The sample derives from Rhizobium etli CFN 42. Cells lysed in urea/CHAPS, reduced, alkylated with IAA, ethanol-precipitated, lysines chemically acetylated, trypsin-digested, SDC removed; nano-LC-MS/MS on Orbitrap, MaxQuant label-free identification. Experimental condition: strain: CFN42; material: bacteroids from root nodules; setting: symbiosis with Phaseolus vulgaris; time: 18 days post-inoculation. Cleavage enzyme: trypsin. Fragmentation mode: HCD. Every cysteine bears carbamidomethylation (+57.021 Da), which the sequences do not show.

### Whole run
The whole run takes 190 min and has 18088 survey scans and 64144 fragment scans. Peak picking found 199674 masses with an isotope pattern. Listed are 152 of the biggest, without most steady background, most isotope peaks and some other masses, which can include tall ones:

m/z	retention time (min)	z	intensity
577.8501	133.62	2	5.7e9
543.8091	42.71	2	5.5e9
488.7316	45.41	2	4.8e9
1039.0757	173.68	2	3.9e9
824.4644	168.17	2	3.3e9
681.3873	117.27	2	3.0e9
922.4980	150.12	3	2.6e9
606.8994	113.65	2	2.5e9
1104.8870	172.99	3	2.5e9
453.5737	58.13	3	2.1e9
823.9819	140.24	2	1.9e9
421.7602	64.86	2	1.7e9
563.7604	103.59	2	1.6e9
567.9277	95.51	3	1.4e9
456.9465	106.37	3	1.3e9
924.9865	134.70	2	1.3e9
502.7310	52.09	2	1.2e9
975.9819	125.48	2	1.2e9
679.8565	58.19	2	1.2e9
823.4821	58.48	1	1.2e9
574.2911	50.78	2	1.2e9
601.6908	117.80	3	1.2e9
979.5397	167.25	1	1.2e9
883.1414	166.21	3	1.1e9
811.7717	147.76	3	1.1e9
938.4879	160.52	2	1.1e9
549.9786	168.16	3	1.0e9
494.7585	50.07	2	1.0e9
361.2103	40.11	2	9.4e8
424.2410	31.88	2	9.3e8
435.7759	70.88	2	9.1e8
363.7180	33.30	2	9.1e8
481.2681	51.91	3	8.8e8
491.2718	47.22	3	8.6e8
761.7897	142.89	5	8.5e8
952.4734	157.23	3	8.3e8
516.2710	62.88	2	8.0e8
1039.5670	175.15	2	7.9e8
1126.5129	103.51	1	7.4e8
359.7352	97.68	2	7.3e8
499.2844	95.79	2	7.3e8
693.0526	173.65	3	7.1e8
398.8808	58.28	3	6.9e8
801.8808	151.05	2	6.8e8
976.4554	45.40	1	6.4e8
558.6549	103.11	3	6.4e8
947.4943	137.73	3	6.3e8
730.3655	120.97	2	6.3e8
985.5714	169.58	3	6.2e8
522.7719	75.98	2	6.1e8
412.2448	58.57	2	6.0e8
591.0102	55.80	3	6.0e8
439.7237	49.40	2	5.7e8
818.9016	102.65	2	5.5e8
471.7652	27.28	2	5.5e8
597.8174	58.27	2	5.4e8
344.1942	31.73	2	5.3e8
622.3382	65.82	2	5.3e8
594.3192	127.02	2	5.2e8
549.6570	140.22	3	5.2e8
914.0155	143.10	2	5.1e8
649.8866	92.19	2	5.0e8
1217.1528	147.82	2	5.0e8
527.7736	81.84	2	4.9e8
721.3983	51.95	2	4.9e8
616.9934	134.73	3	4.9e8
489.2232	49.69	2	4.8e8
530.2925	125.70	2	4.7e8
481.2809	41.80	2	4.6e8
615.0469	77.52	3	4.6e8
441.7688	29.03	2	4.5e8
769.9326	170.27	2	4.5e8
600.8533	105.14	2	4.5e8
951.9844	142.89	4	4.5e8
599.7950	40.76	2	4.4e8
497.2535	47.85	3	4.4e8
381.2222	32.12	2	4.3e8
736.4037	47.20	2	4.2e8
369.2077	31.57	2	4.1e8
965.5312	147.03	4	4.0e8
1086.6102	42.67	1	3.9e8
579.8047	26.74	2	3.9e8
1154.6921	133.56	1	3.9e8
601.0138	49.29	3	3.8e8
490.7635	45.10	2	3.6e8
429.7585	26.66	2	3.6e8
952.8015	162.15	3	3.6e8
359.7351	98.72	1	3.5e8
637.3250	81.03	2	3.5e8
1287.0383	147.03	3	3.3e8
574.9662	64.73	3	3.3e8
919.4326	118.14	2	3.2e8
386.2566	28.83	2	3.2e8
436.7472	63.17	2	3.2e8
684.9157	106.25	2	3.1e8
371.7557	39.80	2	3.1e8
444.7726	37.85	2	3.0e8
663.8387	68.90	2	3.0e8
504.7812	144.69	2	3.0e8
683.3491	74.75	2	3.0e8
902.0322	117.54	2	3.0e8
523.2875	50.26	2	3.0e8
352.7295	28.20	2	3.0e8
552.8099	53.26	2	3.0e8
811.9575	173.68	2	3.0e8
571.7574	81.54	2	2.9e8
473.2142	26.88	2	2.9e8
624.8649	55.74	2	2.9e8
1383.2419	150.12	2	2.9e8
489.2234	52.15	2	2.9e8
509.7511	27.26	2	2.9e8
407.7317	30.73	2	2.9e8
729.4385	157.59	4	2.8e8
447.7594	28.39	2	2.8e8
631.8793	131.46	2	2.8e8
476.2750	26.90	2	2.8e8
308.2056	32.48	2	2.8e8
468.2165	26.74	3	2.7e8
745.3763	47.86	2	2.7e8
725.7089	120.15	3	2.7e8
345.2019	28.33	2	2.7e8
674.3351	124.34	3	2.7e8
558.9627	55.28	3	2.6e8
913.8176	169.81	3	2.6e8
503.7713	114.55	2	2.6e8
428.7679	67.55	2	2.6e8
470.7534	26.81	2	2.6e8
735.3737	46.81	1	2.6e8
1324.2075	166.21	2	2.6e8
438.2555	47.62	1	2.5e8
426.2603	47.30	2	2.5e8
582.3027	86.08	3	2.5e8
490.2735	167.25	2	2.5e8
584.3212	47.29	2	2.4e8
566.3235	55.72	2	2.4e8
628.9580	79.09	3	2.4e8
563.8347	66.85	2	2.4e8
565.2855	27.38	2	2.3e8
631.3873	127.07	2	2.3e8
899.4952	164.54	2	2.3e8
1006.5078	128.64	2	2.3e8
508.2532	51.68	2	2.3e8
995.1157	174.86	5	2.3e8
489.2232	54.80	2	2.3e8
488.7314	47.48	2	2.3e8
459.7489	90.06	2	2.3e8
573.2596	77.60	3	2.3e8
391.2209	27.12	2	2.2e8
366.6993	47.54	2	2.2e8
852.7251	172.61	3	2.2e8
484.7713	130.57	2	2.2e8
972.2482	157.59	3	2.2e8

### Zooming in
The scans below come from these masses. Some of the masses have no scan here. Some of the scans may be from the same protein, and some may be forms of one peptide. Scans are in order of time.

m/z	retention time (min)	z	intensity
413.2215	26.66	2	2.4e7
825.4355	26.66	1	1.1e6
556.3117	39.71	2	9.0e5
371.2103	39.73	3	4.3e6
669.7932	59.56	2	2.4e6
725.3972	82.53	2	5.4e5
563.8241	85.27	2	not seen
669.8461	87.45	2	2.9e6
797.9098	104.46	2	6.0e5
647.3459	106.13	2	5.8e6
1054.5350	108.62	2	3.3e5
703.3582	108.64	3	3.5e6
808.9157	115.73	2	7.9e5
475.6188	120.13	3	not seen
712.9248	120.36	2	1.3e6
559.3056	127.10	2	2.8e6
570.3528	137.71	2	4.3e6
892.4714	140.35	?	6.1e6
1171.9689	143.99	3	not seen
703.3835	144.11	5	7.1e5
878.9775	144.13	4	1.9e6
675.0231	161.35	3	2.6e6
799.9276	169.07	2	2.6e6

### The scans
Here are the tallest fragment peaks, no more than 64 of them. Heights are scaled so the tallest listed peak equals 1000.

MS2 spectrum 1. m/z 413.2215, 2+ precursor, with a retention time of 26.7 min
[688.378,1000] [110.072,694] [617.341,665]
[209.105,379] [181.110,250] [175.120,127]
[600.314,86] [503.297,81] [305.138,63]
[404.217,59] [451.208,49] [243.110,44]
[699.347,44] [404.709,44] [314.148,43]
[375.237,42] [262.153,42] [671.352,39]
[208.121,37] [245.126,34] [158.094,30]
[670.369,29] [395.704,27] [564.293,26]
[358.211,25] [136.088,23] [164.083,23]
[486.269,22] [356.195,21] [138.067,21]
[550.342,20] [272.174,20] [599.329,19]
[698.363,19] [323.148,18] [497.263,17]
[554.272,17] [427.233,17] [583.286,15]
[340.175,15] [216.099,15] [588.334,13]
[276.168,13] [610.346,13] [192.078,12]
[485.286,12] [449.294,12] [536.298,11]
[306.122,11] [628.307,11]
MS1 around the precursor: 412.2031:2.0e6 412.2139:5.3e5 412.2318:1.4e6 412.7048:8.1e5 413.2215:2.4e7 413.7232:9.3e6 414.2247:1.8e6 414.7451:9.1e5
Rank 1: HANQLSR (prob. 99%)
Source protein: Plasmid partitioning protein RepAe (repAe, Q2JZZ2)
Explained peaks:
110.072 → immonium H
158.094 → y1-NH3
175.120 → y1
181.110 → a2
209.105 → b2
243.110 → int NQ
245.126 → y2-NH3
262.153 → y2
305.138 → b3-H2O
306.122 → b3-NH3
314.148 → int ANQ
323.148 → b3
356.195 → int NQL
358.211 → y3-NH3
375.237 → y3
404.217 → precursor-H2O++
404.709 → precursor-NH3++
427.233 → int ANQL
451.208 → b4
485.286 → y4-H2O
486.269 → y4-NH3
503.297 → y4
536.298 → a5
564.293 → b5
599.329 → y5-H2O
600.314 → y5-NH3
617.341 → y5
670.369 → y6-H2O
671.352 → y6-NH3
688.378 → y6

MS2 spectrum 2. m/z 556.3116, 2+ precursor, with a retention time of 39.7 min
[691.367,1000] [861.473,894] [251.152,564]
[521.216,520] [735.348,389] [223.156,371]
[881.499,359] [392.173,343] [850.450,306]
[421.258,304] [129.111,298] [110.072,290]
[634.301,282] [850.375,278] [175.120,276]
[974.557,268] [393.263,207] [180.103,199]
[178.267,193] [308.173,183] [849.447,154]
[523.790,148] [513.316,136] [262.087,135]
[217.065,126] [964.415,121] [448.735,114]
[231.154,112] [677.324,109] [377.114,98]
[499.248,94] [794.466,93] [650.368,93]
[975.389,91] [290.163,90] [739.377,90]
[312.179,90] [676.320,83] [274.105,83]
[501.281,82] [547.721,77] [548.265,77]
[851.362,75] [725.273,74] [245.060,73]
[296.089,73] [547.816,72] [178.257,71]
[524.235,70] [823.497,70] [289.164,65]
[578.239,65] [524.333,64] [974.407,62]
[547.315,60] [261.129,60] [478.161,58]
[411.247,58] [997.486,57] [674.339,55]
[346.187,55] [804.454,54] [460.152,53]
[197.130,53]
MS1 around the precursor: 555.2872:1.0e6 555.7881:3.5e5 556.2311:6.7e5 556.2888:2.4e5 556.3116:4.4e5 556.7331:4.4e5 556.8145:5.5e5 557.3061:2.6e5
Rank 1: HLGIPAGPHGR (prob. 99%)
Source protein: Phosphopentomutase (deoB, Q2KDR4)
Explained peaks:
110.072 → immonium H
175.120 → y1
223.156 → a2
251.152 → b2
290.163 → b3-H2O
308.173 → b3
346.187 → y7++
393.263 → a4
421.258 → b4
674.339 → y7-NH3
691.367 → y7
804.454 → y8
861.473 → y9
974.557 → y10

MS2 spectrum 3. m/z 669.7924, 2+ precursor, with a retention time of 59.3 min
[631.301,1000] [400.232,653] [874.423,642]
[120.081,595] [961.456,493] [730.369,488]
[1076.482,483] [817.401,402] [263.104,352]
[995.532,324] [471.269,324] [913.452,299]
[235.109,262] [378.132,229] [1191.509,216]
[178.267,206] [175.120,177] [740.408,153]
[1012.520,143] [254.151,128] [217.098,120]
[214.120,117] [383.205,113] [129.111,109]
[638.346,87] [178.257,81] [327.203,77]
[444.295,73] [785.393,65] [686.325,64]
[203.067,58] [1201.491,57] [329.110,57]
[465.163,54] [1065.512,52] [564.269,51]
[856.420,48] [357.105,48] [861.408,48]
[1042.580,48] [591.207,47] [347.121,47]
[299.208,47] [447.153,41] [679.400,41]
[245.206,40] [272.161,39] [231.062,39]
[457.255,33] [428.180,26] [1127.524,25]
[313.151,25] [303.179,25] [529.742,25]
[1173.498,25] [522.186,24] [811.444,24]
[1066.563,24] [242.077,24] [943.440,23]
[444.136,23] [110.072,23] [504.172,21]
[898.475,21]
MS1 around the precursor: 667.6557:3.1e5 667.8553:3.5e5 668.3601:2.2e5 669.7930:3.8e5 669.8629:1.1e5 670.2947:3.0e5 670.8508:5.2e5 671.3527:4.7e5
Rank 1: FDDSGSVCAPGAR (prob. 99%)
Source protein: Probable creatinine amidohydrolase (Creatininase) protein (RHE_CH03624, Q2K457)
Explained peaks:
120.081 → immonium F
175.120 → y1
203.067 → int DS
231.062 → int DD
235.109 → a2
263.104 → b2
303.179 → y3
347.121 → int DSGS
378.132 → b3
383.205 → y4-NH3
400.232 → y4
447.153 → b4-H2O
465.163 → b4
471.269 → y5
504.172 → b5-H2O
522.186 → b5
529.742 → y11-H2O++
591.207 → b6-H2O
631.301 → y6
730.369 → y7
817.401 → y8
856.420 → y9-H2O
874.423 → y9
943.440 → y10-H2O
961.456 → y10
1076.482 → y11
1173.498 → y12-H2O
1191.509 → y12

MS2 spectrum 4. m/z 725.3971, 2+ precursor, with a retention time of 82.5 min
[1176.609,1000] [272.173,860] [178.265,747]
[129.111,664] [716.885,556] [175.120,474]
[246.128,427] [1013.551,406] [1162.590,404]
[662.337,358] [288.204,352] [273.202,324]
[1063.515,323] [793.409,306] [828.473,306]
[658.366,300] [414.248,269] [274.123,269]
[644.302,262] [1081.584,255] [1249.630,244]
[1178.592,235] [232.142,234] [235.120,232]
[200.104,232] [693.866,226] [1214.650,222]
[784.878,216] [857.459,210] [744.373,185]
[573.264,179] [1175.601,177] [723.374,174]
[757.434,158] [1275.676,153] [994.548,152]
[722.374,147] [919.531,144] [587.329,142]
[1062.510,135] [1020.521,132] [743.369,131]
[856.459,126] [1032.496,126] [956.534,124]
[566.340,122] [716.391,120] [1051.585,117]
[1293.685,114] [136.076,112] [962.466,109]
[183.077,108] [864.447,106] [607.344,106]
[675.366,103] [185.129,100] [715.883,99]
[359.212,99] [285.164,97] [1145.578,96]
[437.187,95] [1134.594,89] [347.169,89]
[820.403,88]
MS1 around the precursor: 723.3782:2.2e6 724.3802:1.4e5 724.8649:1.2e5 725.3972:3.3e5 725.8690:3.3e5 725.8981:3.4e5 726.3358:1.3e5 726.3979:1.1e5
Rank 1: RSYTLGQINELR (prob. 45%)
Source protein: Plasmid partitioning protein RepAe (repAe, Q2JZZ2), if the peptide is right
Explained peaks:
136.076 → immonium Y
175.120 → y1
288.204 → y2
716.391 → precursor-H2O++
716.885 → precursor-NH3++
1134.594 → a10
1162.590 → b10
1275.676 → b11
1293.685 → y11

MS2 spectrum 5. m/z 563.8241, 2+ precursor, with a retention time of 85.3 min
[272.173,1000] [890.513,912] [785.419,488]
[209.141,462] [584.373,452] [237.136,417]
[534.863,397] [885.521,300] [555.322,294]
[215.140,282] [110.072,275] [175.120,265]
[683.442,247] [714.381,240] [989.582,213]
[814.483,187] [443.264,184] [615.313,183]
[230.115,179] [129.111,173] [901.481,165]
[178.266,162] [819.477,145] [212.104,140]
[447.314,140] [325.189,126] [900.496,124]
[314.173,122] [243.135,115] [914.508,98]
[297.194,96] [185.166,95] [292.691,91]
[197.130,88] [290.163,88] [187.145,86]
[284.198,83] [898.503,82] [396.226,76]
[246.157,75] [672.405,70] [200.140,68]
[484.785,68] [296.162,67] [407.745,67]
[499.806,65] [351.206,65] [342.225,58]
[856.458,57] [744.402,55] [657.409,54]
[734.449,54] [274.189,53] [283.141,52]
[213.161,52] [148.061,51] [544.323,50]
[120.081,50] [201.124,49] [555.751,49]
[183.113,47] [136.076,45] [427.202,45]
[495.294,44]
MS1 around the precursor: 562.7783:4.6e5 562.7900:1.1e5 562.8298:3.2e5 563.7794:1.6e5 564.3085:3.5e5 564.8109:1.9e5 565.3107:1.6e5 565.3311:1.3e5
Rank 1: HVAFSSPLLR (prob. 99%)
Source protein: Succinate-semialdehyde dehydrogenase protein (gabDch, Q2KE18)
Explained peaks:
110.072 → immonium H
120.081 → immonium F
175.120 → y1
209.141 → a2
237.136 → b2
290.163 → b3-H2O
495.294 → y9++
672.405 → y6
819.477 → y7
890.513 → y8
989.582 → y9
Probably mixed in: GATIAVEVDPR (2+, m/z 564.31): b3 230.115, y2 272.173, y5 615.313, y6 714.381, y7 785.419, y8 898.503

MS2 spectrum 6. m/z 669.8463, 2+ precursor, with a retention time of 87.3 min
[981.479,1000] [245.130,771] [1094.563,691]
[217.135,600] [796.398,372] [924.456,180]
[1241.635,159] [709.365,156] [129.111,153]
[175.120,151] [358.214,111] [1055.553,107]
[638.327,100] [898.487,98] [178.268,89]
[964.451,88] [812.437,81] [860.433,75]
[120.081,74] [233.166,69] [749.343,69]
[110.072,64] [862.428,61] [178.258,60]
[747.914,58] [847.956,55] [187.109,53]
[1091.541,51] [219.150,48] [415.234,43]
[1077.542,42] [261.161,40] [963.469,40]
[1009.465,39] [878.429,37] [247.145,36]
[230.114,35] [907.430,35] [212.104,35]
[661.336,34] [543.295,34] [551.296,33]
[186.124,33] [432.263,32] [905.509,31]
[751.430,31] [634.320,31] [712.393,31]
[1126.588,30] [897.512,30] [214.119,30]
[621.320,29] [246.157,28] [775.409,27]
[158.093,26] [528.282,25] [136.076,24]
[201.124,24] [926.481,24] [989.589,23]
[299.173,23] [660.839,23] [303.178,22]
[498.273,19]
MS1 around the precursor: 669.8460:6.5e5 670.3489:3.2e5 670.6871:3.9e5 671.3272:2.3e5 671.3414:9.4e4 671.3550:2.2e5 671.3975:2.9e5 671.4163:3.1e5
Rank 1: PFIGQSASTFQR (prob. 99%)
Source protein: Phosphopentomutase (deoB, Q2KDR4)
Explained peaks:
120.081 → immonium F
158.093 → y1-NH3
175.120 → y1
217.135 → a2
233.166 → int FI-CO
245.130 → b2
261.161 → int FI
299.173 → int IGQ
303.178 → y2
358.214 → b3
415.234 → b4
543.295 → b5
551.296 → y4
621.320 → y11++
638.327 → y5
660.839 → precursor-H2O++
661.336 → precursor-NH3++
709.365 → y6
796.398 → y7
907.430 → y8-NH3
924.456 → y8
963.469 → y9-H2O
964.451 → y9-NH3
981.479 → y9
1077.542 → y10-NH3
1094.563 → y10
1241.635 → y11

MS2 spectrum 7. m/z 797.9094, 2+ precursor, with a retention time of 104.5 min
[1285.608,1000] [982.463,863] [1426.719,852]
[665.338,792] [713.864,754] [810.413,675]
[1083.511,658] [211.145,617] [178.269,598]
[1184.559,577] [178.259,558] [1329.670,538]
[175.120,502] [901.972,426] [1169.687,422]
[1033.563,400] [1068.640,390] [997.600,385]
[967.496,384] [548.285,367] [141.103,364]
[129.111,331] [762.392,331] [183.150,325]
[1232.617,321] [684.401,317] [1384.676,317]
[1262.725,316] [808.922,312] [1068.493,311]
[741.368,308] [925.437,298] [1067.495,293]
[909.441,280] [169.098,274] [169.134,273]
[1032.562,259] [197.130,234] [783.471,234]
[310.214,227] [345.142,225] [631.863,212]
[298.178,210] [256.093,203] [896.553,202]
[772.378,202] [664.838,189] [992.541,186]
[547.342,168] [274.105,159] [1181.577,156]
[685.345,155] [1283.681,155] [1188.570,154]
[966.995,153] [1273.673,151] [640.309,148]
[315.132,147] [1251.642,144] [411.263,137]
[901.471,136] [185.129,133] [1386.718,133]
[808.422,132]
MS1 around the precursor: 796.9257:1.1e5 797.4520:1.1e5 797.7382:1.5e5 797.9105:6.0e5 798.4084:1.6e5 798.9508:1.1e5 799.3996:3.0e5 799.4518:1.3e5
Rank 1: LPVTTTGN(deam)GLSSYAGR (prob. 99%)
Source protein: Probable sugar ABC transporter, ATP-binding protein (RHE_CH01726, Q2K9G5)
Explained peaks:
175.120 → y1
183.150 → a2
211.145 → b2
256.093 → int TGN(deam)-H2O
274.105 → int TGN(deam)
298.178 → int PVT
310.214 → b3
411.263 → b4
640.309 → y6
741.368 → y15++
810.413 → y8
925.437 → y9
982.463 → y10
1083.511 → y11
1184.559 → y12
1285.608 → y13
1384.676 → y14

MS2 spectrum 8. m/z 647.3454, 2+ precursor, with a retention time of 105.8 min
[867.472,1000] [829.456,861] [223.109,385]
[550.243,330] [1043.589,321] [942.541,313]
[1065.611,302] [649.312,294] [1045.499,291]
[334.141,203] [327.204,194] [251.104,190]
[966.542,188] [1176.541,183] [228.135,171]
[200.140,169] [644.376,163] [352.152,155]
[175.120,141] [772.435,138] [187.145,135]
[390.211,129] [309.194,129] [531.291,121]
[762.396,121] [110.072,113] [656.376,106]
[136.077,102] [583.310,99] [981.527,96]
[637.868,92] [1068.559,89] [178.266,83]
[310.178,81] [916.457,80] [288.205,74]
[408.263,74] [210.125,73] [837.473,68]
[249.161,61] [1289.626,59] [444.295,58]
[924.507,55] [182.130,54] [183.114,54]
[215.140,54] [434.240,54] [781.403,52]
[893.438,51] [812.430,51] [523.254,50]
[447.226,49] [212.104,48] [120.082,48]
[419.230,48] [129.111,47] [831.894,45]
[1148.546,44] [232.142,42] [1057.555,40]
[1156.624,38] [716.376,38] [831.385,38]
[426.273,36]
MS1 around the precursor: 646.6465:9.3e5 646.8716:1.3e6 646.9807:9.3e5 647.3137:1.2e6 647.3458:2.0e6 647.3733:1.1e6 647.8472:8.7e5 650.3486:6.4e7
Rank 1: SYTLGQINELR (prob. 99%)
Source protein: Plasmid partitioning protein RepAe (repAe, Q2JZZ2)
Explained peaks:
136.077 → immonium Y
175.120 → y1
223.109 → a2
251.104 → b2
288.205 → y2
334.141 → b3-H2O
352.152 → b3
447.226 → b4-H2O
531.291 → y4
644.376 → y5
772.435 → y6
812.430 → y7-NH3
829.456 → y7
942.541 → y8
1043.589 → y9
Probably mixed in: QVVVPNPDIVGR (2+, m/z 646.87): b2 228.135, y2 232.142, b3 327.204, b4 426.273, y4 444.295, y6 656.376, y8 867.472, y9 966.542, y10 1065.611

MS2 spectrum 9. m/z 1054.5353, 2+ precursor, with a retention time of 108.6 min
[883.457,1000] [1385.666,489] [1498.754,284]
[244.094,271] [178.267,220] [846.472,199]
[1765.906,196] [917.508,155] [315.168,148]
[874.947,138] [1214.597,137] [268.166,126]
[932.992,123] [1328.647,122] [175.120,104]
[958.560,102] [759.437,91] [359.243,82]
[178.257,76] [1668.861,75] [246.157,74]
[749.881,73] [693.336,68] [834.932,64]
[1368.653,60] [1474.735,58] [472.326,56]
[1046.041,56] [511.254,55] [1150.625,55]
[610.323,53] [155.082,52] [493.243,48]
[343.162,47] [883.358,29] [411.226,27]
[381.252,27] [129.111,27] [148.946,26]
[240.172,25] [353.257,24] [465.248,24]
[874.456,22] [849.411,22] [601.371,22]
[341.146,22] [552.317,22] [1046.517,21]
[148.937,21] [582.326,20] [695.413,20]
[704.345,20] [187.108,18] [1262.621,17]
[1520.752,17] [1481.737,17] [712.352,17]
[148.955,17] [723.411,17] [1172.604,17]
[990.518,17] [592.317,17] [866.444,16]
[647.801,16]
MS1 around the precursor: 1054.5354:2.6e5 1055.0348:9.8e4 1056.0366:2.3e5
Rank 1: AGDVPGILGNCHASGTEIIAR (prob. 99%)
Source protein: Phosphopentomutase (deoB, Q2KDR4)
Explained peaks:
155.082 → int PG
175.120 → y1
244.094 → b3
246.157 → y2
268.166 → int PGI
315.168 → a4
343.162 → b4
359.243 → y3
381.252 → int PGIL
472.326 → y4
552.317 → int PGILGN
582.326 → a7
592.317 → b7-H2O
601.371 → y5
610.323 → b7
693.336 → y13++
695.413 → a8
723.411 → b8
749.881 → y14++
759.437 → y7
834.932 → y16++
846.472 → y8
874.456 → y17-H2O++
874.947 → y17-NH3++
883.457 → y17++
917.508 → y9
932.992 → y18++
990.518 → y19++
1214.597 → y11
1328.647 → y12
1368.653 → y13-NH3
1385.666 → y13
1481.737 → y14-NH3
1498.754 → y14
1668.861 → y16
1765.906 → y17

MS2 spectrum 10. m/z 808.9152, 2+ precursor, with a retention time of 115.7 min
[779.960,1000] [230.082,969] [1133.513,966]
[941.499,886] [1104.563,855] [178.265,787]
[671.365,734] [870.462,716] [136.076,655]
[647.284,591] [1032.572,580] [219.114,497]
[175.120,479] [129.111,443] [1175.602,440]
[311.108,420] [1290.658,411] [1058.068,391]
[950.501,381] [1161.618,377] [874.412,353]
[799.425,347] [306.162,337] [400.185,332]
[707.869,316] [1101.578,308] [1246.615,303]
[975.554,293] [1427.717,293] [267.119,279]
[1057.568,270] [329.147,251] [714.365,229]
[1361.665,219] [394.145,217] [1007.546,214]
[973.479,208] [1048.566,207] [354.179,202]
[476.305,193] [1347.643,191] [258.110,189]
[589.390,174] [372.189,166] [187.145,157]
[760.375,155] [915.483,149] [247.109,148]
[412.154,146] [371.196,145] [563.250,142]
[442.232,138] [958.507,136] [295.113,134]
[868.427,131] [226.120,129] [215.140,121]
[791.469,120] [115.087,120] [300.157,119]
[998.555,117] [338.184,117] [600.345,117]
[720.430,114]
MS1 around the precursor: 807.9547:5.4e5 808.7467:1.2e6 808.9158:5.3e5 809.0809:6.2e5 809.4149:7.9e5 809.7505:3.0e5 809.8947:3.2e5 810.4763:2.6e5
Rank 1: AAIDAAYAAQPAWAAR (prob. 99%)
Source protein: Succinate-semialdehyde dehydrogenase protein (gabDch, Q2KE18)
Explained peaks:
115.087 → a2
136.076 → immonium Y
175.120 → y1
258.110 → int DAA
300.157 → int AID
371.196 → b4
442.232 → b5
671.365 → y6
799.425 → y7
870.462 → y8
941.499 → y9
1104.563 → y10
1175.602 → y11
1361.665 → y13

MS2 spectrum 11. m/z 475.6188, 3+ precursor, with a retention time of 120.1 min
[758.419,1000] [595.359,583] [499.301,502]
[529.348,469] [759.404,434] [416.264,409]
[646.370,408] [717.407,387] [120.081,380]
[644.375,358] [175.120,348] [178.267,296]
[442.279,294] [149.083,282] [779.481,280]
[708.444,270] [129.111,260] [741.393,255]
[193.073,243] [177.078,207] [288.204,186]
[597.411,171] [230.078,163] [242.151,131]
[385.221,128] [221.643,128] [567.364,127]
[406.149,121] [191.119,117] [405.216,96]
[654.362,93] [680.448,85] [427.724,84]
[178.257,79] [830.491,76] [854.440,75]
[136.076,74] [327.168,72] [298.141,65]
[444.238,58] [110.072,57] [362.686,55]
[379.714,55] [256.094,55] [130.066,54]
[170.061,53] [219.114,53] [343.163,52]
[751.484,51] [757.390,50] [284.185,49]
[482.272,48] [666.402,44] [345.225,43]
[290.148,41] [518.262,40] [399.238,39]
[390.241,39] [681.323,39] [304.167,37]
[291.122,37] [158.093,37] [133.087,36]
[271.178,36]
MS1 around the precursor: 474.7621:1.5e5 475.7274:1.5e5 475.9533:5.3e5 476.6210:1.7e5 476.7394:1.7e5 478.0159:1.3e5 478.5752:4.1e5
Rank 1: ERVPIIAFGPGIR (prob. 98%)
Source protein: Phosphopentomutase (deoB, Q2KDR4)
Explained peaks:
120.081 → immonium F
158.093 → y1-NH3
175.120 → y1
221.643 → y4++
271.178 → y2-NH3
288.204 → y2
345.225 → y3
385.221 → b3
390.241 → b7++
442.279 → y4
482.272 → b4
499.301 → y5
567.364 → a5
595.359 → b5
646.370 → y6
680.448 → a6
708.444 → b6
717.407 → y7
751.484 → a7
779.481 → b7
830.491 → y8

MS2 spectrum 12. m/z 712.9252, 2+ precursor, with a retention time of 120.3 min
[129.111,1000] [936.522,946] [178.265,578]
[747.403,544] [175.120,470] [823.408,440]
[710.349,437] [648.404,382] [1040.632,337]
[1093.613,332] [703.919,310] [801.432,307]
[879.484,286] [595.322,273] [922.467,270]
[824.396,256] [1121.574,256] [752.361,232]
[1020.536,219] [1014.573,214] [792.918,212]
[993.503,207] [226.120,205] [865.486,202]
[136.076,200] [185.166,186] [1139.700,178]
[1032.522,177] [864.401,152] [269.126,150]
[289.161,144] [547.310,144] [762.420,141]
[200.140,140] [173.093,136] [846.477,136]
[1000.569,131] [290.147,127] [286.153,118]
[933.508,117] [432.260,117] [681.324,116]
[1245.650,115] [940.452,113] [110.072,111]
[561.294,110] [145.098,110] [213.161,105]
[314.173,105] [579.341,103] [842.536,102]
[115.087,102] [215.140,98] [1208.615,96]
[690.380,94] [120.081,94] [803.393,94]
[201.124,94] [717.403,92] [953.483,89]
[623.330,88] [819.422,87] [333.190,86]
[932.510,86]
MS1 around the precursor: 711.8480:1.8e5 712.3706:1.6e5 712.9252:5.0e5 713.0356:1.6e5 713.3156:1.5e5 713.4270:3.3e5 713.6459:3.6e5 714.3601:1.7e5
Rank 1: ERVPIIAFGPGIR (prob. 90%)
Source protein: Phosphopentomutase (deoB, Q2KDR4)
Explained peaks:
120.081 → immonium F
175.120 → y1
269.126 → b2-NH3
286.153 → b2
648.404 → y12++
703.919 → precursor-H2O++
717.403 → y7
1040.632 → y10
1139.700 → y11

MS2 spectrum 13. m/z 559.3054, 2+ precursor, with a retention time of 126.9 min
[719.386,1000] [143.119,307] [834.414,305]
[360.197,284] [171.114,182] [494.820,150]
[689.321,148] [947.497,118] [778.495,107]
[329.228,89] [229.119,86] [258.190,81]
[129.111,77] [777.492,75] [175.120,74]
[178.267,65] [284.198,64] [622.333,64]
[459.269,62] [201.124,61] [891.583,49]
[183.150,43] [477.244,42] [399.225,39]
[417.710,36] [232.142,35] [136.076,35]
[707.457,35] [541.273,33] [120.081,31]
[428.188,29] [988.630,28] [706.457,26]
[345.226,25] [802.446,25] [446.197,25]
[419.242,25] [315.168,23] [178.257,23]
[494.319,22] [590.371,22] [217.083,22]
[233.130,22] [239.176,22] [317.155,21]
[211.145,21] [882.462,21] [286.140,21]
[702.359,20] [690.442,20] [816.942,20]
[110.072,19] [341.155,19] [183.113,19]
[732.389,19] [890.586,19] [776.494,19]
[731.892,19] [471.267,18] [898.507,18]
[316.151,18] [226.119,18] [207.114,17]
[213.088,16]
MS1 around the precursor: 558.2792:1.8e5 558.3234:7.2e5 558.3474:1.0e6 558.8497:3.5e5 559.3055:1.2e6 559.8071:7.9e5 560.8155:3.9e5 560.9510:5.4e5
Rank 1: GLLDPYNIGR (prob. 99%)
Source protein: Phosphopentomutase (deoB, Q2KDR4)
Explained peaks:
136.076 → immonium Y
143.119 → a2
171.114 → b2
175.120 → y1
201.124 → int LD-CO
213.088 → int DP
229.119 → int LD
232.142 → y2
284.198 → b3
345.226 → y3
360.197 → y6++
399.225 → b4
417.710 → y7++
459.269 → y4
622.333 → y5
702.359 → y6-NH3
719.386 → y6
834.414 → y7
947.497 → y8

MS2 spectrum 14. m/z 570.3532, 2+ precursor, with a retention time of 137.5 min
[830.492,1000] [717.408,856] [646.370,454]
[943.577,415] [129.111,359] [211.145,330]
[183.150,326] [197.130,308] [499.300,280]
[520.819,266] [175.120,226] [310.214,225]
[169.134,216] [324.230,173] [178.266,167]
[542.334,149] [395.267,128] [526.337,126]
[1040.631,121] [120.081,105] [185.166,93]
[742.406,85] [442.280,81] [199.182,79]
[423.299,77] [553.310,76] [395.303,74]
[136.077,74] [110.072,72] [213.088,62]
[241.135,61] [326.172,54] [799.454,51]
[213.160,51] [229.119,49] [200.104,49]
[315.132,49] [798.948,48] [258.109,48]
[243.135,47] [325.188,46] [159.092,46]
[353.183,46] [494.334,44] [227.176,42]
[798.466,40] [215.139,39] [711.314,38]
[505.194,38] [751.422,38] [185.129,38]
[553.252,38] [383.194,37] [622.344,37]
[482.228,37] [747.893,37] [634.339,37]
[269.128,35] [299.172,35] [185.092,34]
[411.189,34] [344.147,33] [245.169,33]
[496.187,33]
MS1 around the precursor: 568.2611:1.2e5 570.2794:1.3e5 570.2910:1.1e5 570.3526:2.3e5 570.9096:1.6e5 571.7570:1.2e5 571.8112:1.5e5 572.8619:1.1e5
Compared with scan 11, this peptide measures about 285.14 Da lighter. The peaks in common include scan 11's y1, y4, y5, y6, y7 and y8. Moved by the same mass: scan 11's b4 to 197.130 (b2 here), b5 to 310.214 (b3 here), b6 to 423.299 (b4 here), b7 to 494.334 (b5 here).
Rank 1: VPIIAFGPGIR (prob. 99%)
Source protein: Phosphopentomutase (deoB, Q2KDR4)
Explained peaks:
120.081 → immonium F
169.134 → a2
175.120 → y1
183.150 → int PI-CO
185.129 → int IA
197.130 → b2
199.182 → int II-CO
211.145 → int PI
227.176 → int II
310.214 → b3
324.230 → int PII
325.188 → int GPGI
395.267 → int PIIA
395.303 → a4
423.299 → b4
442.280 → y4
494.334 → b5
499.300 → y5
520.819 → y10++
542.334 → int PIIAF
646.370 → y6
717.408 → y7
830.492 → y8
943.577 → y9
1040.631 → y10

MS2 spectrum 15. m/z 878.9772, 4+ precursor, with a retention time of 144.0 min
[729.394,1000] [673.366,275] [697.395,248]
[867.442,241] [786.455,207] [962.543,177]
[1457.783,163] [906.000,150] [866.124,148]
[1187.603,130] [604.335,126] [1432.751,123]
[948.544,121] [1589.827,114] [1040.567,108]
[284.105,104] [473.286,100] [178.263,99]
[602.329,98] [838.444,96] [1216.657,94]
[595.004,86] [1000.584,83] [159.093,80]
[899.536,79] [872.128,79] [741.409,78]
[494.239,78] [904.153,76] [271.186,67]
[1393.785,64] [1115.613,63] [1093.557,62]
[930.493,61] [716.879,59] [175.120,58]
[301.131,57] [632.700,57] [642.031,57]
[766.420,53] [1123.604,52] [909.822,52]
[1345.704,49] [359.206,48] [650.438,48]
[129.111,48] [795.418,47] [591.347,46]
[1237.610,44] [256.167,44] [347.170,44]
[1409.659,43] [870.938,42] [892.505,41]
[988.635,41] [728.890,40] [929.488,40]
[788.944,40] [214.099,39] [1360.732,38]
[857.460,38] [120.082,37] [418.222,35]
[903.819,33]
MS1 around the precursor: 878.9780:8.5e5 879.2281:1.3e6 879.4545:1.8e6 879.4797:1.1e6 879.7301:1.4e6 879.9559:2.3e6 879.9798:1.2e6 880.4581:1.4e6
Rank 1: RPIAVLPLGAHEQHGPHLPFETDTLIAEGIAGR (prob. 90%)
Source protein: Probable creatinine amidohydrolase (Creatininase) protein (RHE_CH03624, Q2K457)
Explained peaks:
120.082 → immonium F
175.120 → y1
473.286 → y5
602.329 → y6
604.335 → b17+++
642.031 → b18+++
650.438 → b6
673.366 → y7
766.420 → b21+++
786.455 → y8
788.944 → b15++
795.418 → y15++
838.444 → b23+++
872.128 → b24+++
899.536 → y9
906.000 → b17++
909.822 → b25+++
962.543 → b18++
988.635 → b10
1000.584 → y10
1115.613 → y11
1216.657 → y12
1345.704 → y13
1589.827 → y15

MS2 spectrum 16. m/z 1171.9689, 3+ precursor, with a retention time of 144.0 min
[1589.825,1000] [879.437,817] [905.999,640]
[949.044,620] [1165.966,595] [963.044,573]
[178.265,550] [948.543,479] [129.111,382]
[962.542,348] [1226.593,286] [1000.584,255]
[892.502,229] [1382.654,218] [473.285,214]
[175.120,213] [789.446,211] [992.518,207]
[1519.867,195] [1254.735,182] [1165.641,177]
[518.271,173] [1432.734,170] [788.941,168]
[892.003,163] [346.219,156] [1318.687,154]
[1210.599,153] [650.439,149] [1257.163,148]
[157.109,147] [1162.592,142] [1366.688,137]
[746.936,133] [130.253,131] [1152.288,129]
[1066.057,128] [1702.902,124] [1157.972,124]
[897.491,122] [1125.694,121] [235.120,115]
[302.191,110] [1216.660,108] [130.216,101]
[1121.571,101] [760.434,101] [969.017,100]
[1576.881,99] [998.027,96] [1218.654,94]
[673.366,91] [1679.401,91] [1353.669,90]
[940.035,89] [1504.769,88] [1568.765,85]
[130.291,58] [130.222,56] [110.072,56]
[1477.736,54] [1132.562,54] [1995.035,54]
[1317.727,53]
Rank 1: RPIAVLPLGAHEQHGPHLPFETDTLIAEGIAGR as its M+1 isotope (prob. 90%)
Source protein: Probable creatinine amidohydrolase (Creatininase) protein (RHE_CH03624, Q2K457)
Explained peaks:
110.072 → immonium H
157.109 → y1-H2O
175.120 → y1
235.120 → int PH
473.285 → y5
650.439 → b6
673.366 → y7
760.434 → b14++
788.941 → b15++
789.446 → b15++ M+1
897.491 → b17-NH3++
905.999 → b17++
962.542 → b18++
963.044 → b18++ M+1
969.017 → y18++
1000.584 → y10
1066.057 → y20++
1121.571 → y21-NH3++
1125.694 → b11
1165.641 → precursor-H2O+++
1165.966 → precursor-NH3+++
1216.660 → y12
1254.735 → b12
1257.163 → b23++
1519.867 → b14
1576.881 → b15
1589.825 → y15
1702.902 → y16

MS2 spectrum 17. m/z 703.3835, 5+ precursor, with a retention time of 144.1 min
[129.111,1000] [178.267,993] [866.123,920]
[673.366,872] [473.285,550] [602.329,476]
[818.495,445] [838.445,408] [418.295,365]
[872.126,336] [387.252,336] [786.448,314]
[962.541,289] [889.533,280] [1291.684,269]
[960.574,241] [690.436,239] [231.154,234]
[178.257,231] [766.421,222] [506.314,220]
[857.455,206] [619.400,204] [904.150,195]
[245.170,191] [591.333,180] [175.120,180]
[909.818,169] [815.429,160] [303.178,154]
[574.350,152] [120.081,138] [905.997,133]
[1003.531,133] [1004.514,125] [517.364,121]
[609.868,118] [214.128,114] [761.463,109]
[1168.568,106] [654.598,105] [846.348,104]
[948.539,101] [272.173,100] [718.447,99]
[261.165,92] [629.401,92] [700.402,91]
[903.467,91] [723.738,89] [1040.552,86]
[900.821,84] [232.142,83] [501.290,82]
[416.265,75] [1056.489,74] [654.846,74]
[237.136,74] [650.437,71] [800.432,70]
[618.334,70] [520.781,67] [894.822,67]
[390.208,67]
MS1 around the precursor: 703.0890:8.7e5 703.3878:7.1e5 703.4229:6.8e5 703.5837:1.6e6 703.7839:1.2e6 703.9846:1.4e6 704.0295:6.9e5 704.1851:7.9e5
Same neutral mass as scan 15, in a different charge state and at about the same time. Recurring here: that scan's b23+++, b24+++, b25+++, y1, y5, y6, y7 and y8.
Rank 1: RPIAVLPLGAHEQHGPHLPFETDTLIAEGIAGR (prob. 90%)
Source protein: Probable creatinine amidohydrolase (Creatininase) protein (RHE_CH03624, Q2K457)
Explained peaks:
120.081 → immonium F
175.120 → y1
232.142 → y2
237.136 → b2-NH3
303.178 → y3
416.265 → y4
473.285 → y5
602.329 → y6
650.437 → b6
673.366 → y7
766.421 → b21+++
786.448 → y8
838.445 → b23+++
872.126 → b24+++
905.997 → b17++
909.818 → b25+++
962.541 → b18++

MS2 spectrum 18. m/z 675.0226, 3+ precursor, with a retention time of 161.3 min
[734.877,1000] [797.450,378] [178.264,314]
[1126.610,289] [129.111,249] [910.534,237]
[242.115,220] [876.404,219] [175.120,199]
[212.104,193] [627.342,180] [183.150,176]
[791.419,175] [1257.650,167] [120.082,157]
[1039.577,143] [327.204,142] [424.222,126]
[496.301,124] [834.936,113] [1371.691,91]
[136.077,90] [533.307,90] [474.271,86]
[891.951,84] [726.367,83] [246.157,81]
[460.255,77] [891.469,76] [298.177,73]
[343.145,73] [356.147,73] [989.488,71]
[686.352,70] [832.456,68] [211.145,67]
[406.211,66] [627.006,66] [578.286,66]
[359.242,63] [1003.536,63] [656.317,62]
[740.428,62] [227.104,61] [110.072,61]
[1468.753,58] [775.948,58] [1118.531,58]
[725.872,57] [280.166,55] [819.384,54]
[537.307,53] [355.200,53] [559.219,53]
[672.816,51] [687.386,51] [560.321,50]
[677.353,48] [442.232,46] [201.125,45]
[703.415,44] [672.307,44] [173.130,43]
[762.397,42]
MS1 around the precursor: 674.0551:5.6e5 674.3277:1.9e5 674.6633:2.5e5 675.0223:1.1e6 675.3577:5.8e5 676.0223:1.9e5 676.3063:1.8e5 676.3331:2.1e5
Rank 1: SGPLSLPNMSELGLMHIAR (prob. 99%)
Source protein: Phosphopentomutase (deoB, Q2KDR4)
Explained peaks:
110.072 → immonium H
173.130 → int LS-CO
175.120 → y1
183.150 → int PL-CO
201.125 → int LS
211.145 → int PL
212.104 → int PN
242.115 → b3
246.157 → y2
280.166 → int PLS-H2O
298.177 → int PLS
327.204 → a4
343.145 → int PNM
355.200 → b4
359.242 → y3
424.222 → b5-H2O
442.232 → b5
496.301 → y4
537.307 → b6-H2O
559.219 → int PNMSE
627.006 → y17+++
627.342 → y5
672.307 → int PNMSEL
686.352 → y12++
725.872 → y13-H2O++
726.367 → y13-NH3++
734.877 → y13++
740.428 → y6
791.419 → y14++
797.450 → y7
834.936 → y15++
910.534 → y8
1039.577 → y9
1126.610 → y10
1257.650 → y11
1371.691 → y12
1468.753 → y13

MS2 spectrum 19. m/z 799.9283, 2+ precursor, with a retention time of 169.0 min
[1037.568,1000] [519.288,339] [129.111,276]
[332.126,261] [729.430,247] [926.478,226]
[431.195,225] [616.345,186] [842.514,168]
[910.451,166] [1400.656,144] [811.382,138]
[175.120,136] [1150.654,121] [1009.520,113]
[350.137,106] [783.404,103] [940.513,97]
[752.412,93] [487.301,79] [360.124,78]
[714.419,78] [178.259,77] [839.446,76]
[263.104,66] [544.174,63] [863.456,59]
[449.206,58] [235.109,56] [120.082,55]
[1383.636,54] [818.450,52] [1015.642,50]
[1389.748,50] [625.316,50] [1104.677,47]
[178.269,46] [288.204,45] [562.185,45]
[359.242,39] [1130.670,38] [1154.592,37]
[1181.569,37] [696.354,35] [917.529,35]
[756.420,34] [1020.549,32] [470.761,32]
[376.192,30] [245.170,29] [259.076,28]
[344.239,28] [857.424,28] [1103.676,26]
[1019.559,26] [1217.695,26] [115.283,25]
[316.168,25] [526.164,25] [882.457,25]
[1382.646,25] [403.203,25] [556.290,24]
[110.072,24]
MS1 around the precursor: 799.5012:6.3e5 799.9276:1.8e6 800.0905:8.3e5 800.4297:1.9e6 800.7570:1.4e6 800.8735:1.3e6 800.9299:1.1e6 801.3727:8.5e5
Rank 1: DFSVLPPEPTLLDR (prob. 99%)
Source protein: Phosphopentomutase (deoB, Q2KDR4)
Explained peaks:
120.082 → immonium F
175.120 → y1
235.109 → a2
263.104 → b2
332.126 → b3-H2O
350.137 → b3
431.195 → b4-H2O
449.206 → b4
470.761 → y8++
519.288 → y9++
714.419 → y6
940.513 → y8
1019.559 → y9-H2O
1020.549 → y9-NH3
1037.568 → y9
1150.654 → y10

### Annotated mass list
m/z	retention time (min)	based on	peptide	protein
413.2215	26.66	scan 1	HANQLSR	repAe
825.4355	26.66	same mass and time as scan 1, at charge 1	HANQLSR	repAe
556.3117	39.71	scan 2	HLGIPAGPHGR	deoB
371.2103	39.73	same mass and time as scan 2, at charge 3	HLGIPAGPHGR	deoB
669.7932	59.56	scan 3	FDDSGSVCAPGAR	Probable creatinine amidohydrolase (Creatininase) protein (Q2K457)
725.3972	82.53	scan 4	RSYTLGQINELR (only a guess)	repAe, if the peptide is right
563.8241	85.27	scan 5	HVAFSSPLLR	gabDch
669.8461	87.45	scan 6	PFIGQSASTFQR	deoB
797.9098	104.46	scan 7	LPVTTTGN(deam)GLSSYAGR	Probable sugar ABC transporter, ATP-binding protein (Q2K9G5)
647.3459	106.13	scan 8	SYTLGQINELR	repAe
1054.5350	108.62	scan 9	AGDVPGILGNCHASGTEIIAR	deoB
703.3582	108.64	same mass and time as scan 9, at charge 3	AGDVPGILGNCHASGTEIIAR	deoB
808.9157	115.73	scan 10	AAIDAAYAAQPAWAAR	gabDch
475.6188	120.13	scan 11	ERVPIIAFGPGIR	deoB
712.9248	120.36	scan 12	ERVPIIAFGPGIR	deoB
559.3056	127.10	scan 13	GLLDPYNIGR	deoB
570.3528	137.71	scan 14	VPIIAFGPGIR	deoB
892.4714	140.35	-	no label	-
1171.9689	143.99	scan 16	RPIAVLPLGAHEQHGPHLPFETDTLIAEGIAGR as its M+1 isotope	Probable creatinine amidohydrolase (Creatininase) protein (Q2K457)
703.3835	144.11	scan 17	RPIAVLPLGAHEQHGPHLPFETDTLIAEGIAGR	Probable creatinine amidohydrolase (Creatininase) protein (Q2K457)
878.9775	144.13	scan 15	RPIAVLPLGAHEQHGPHLPFETDTLIAEGIAGR	Probable creatinine amidohydrolase (Creatininase) protein (Q2K457)
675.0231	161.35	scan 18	SGPLSLPNMSELGLMHIAR	deoB
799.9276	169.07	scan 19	DFSVLPPEPTLLDR	deoB

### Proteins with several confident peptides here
- Scans 1 and 8: 2 peptides of Plasmid partitioning protein RepAe (repAe, Q2JZZ2). These scans cover residues 6-12 and 70-80 of its 388 residues. Scan 4 may belong here too.
- Scans 2, 6, 9, 11, 12, 13, 14, 18 and 19: 8 peptides of Phosphopentomutase (deoB, Q2KDR4). These scans cover residues 50-68, 137-157, 201-210, 215-226, 232-245, 361-373 and 393-403 of its 406 residues.
- Scans 3, 15, 16 and 17: 2 peptides of Probable creatinine amidohydrolase (Creatininase) protein (RHE_CH03624, Q2K457). These scans cover residues 8-53 of its 262 residues.
- Scans 5 and 10: 2 peptides of Succinate-semialdehyde dehydrogenase protein (gabDch, Q2KE18). These scans cover residues 10-19 and 62-77 of its 494 residues.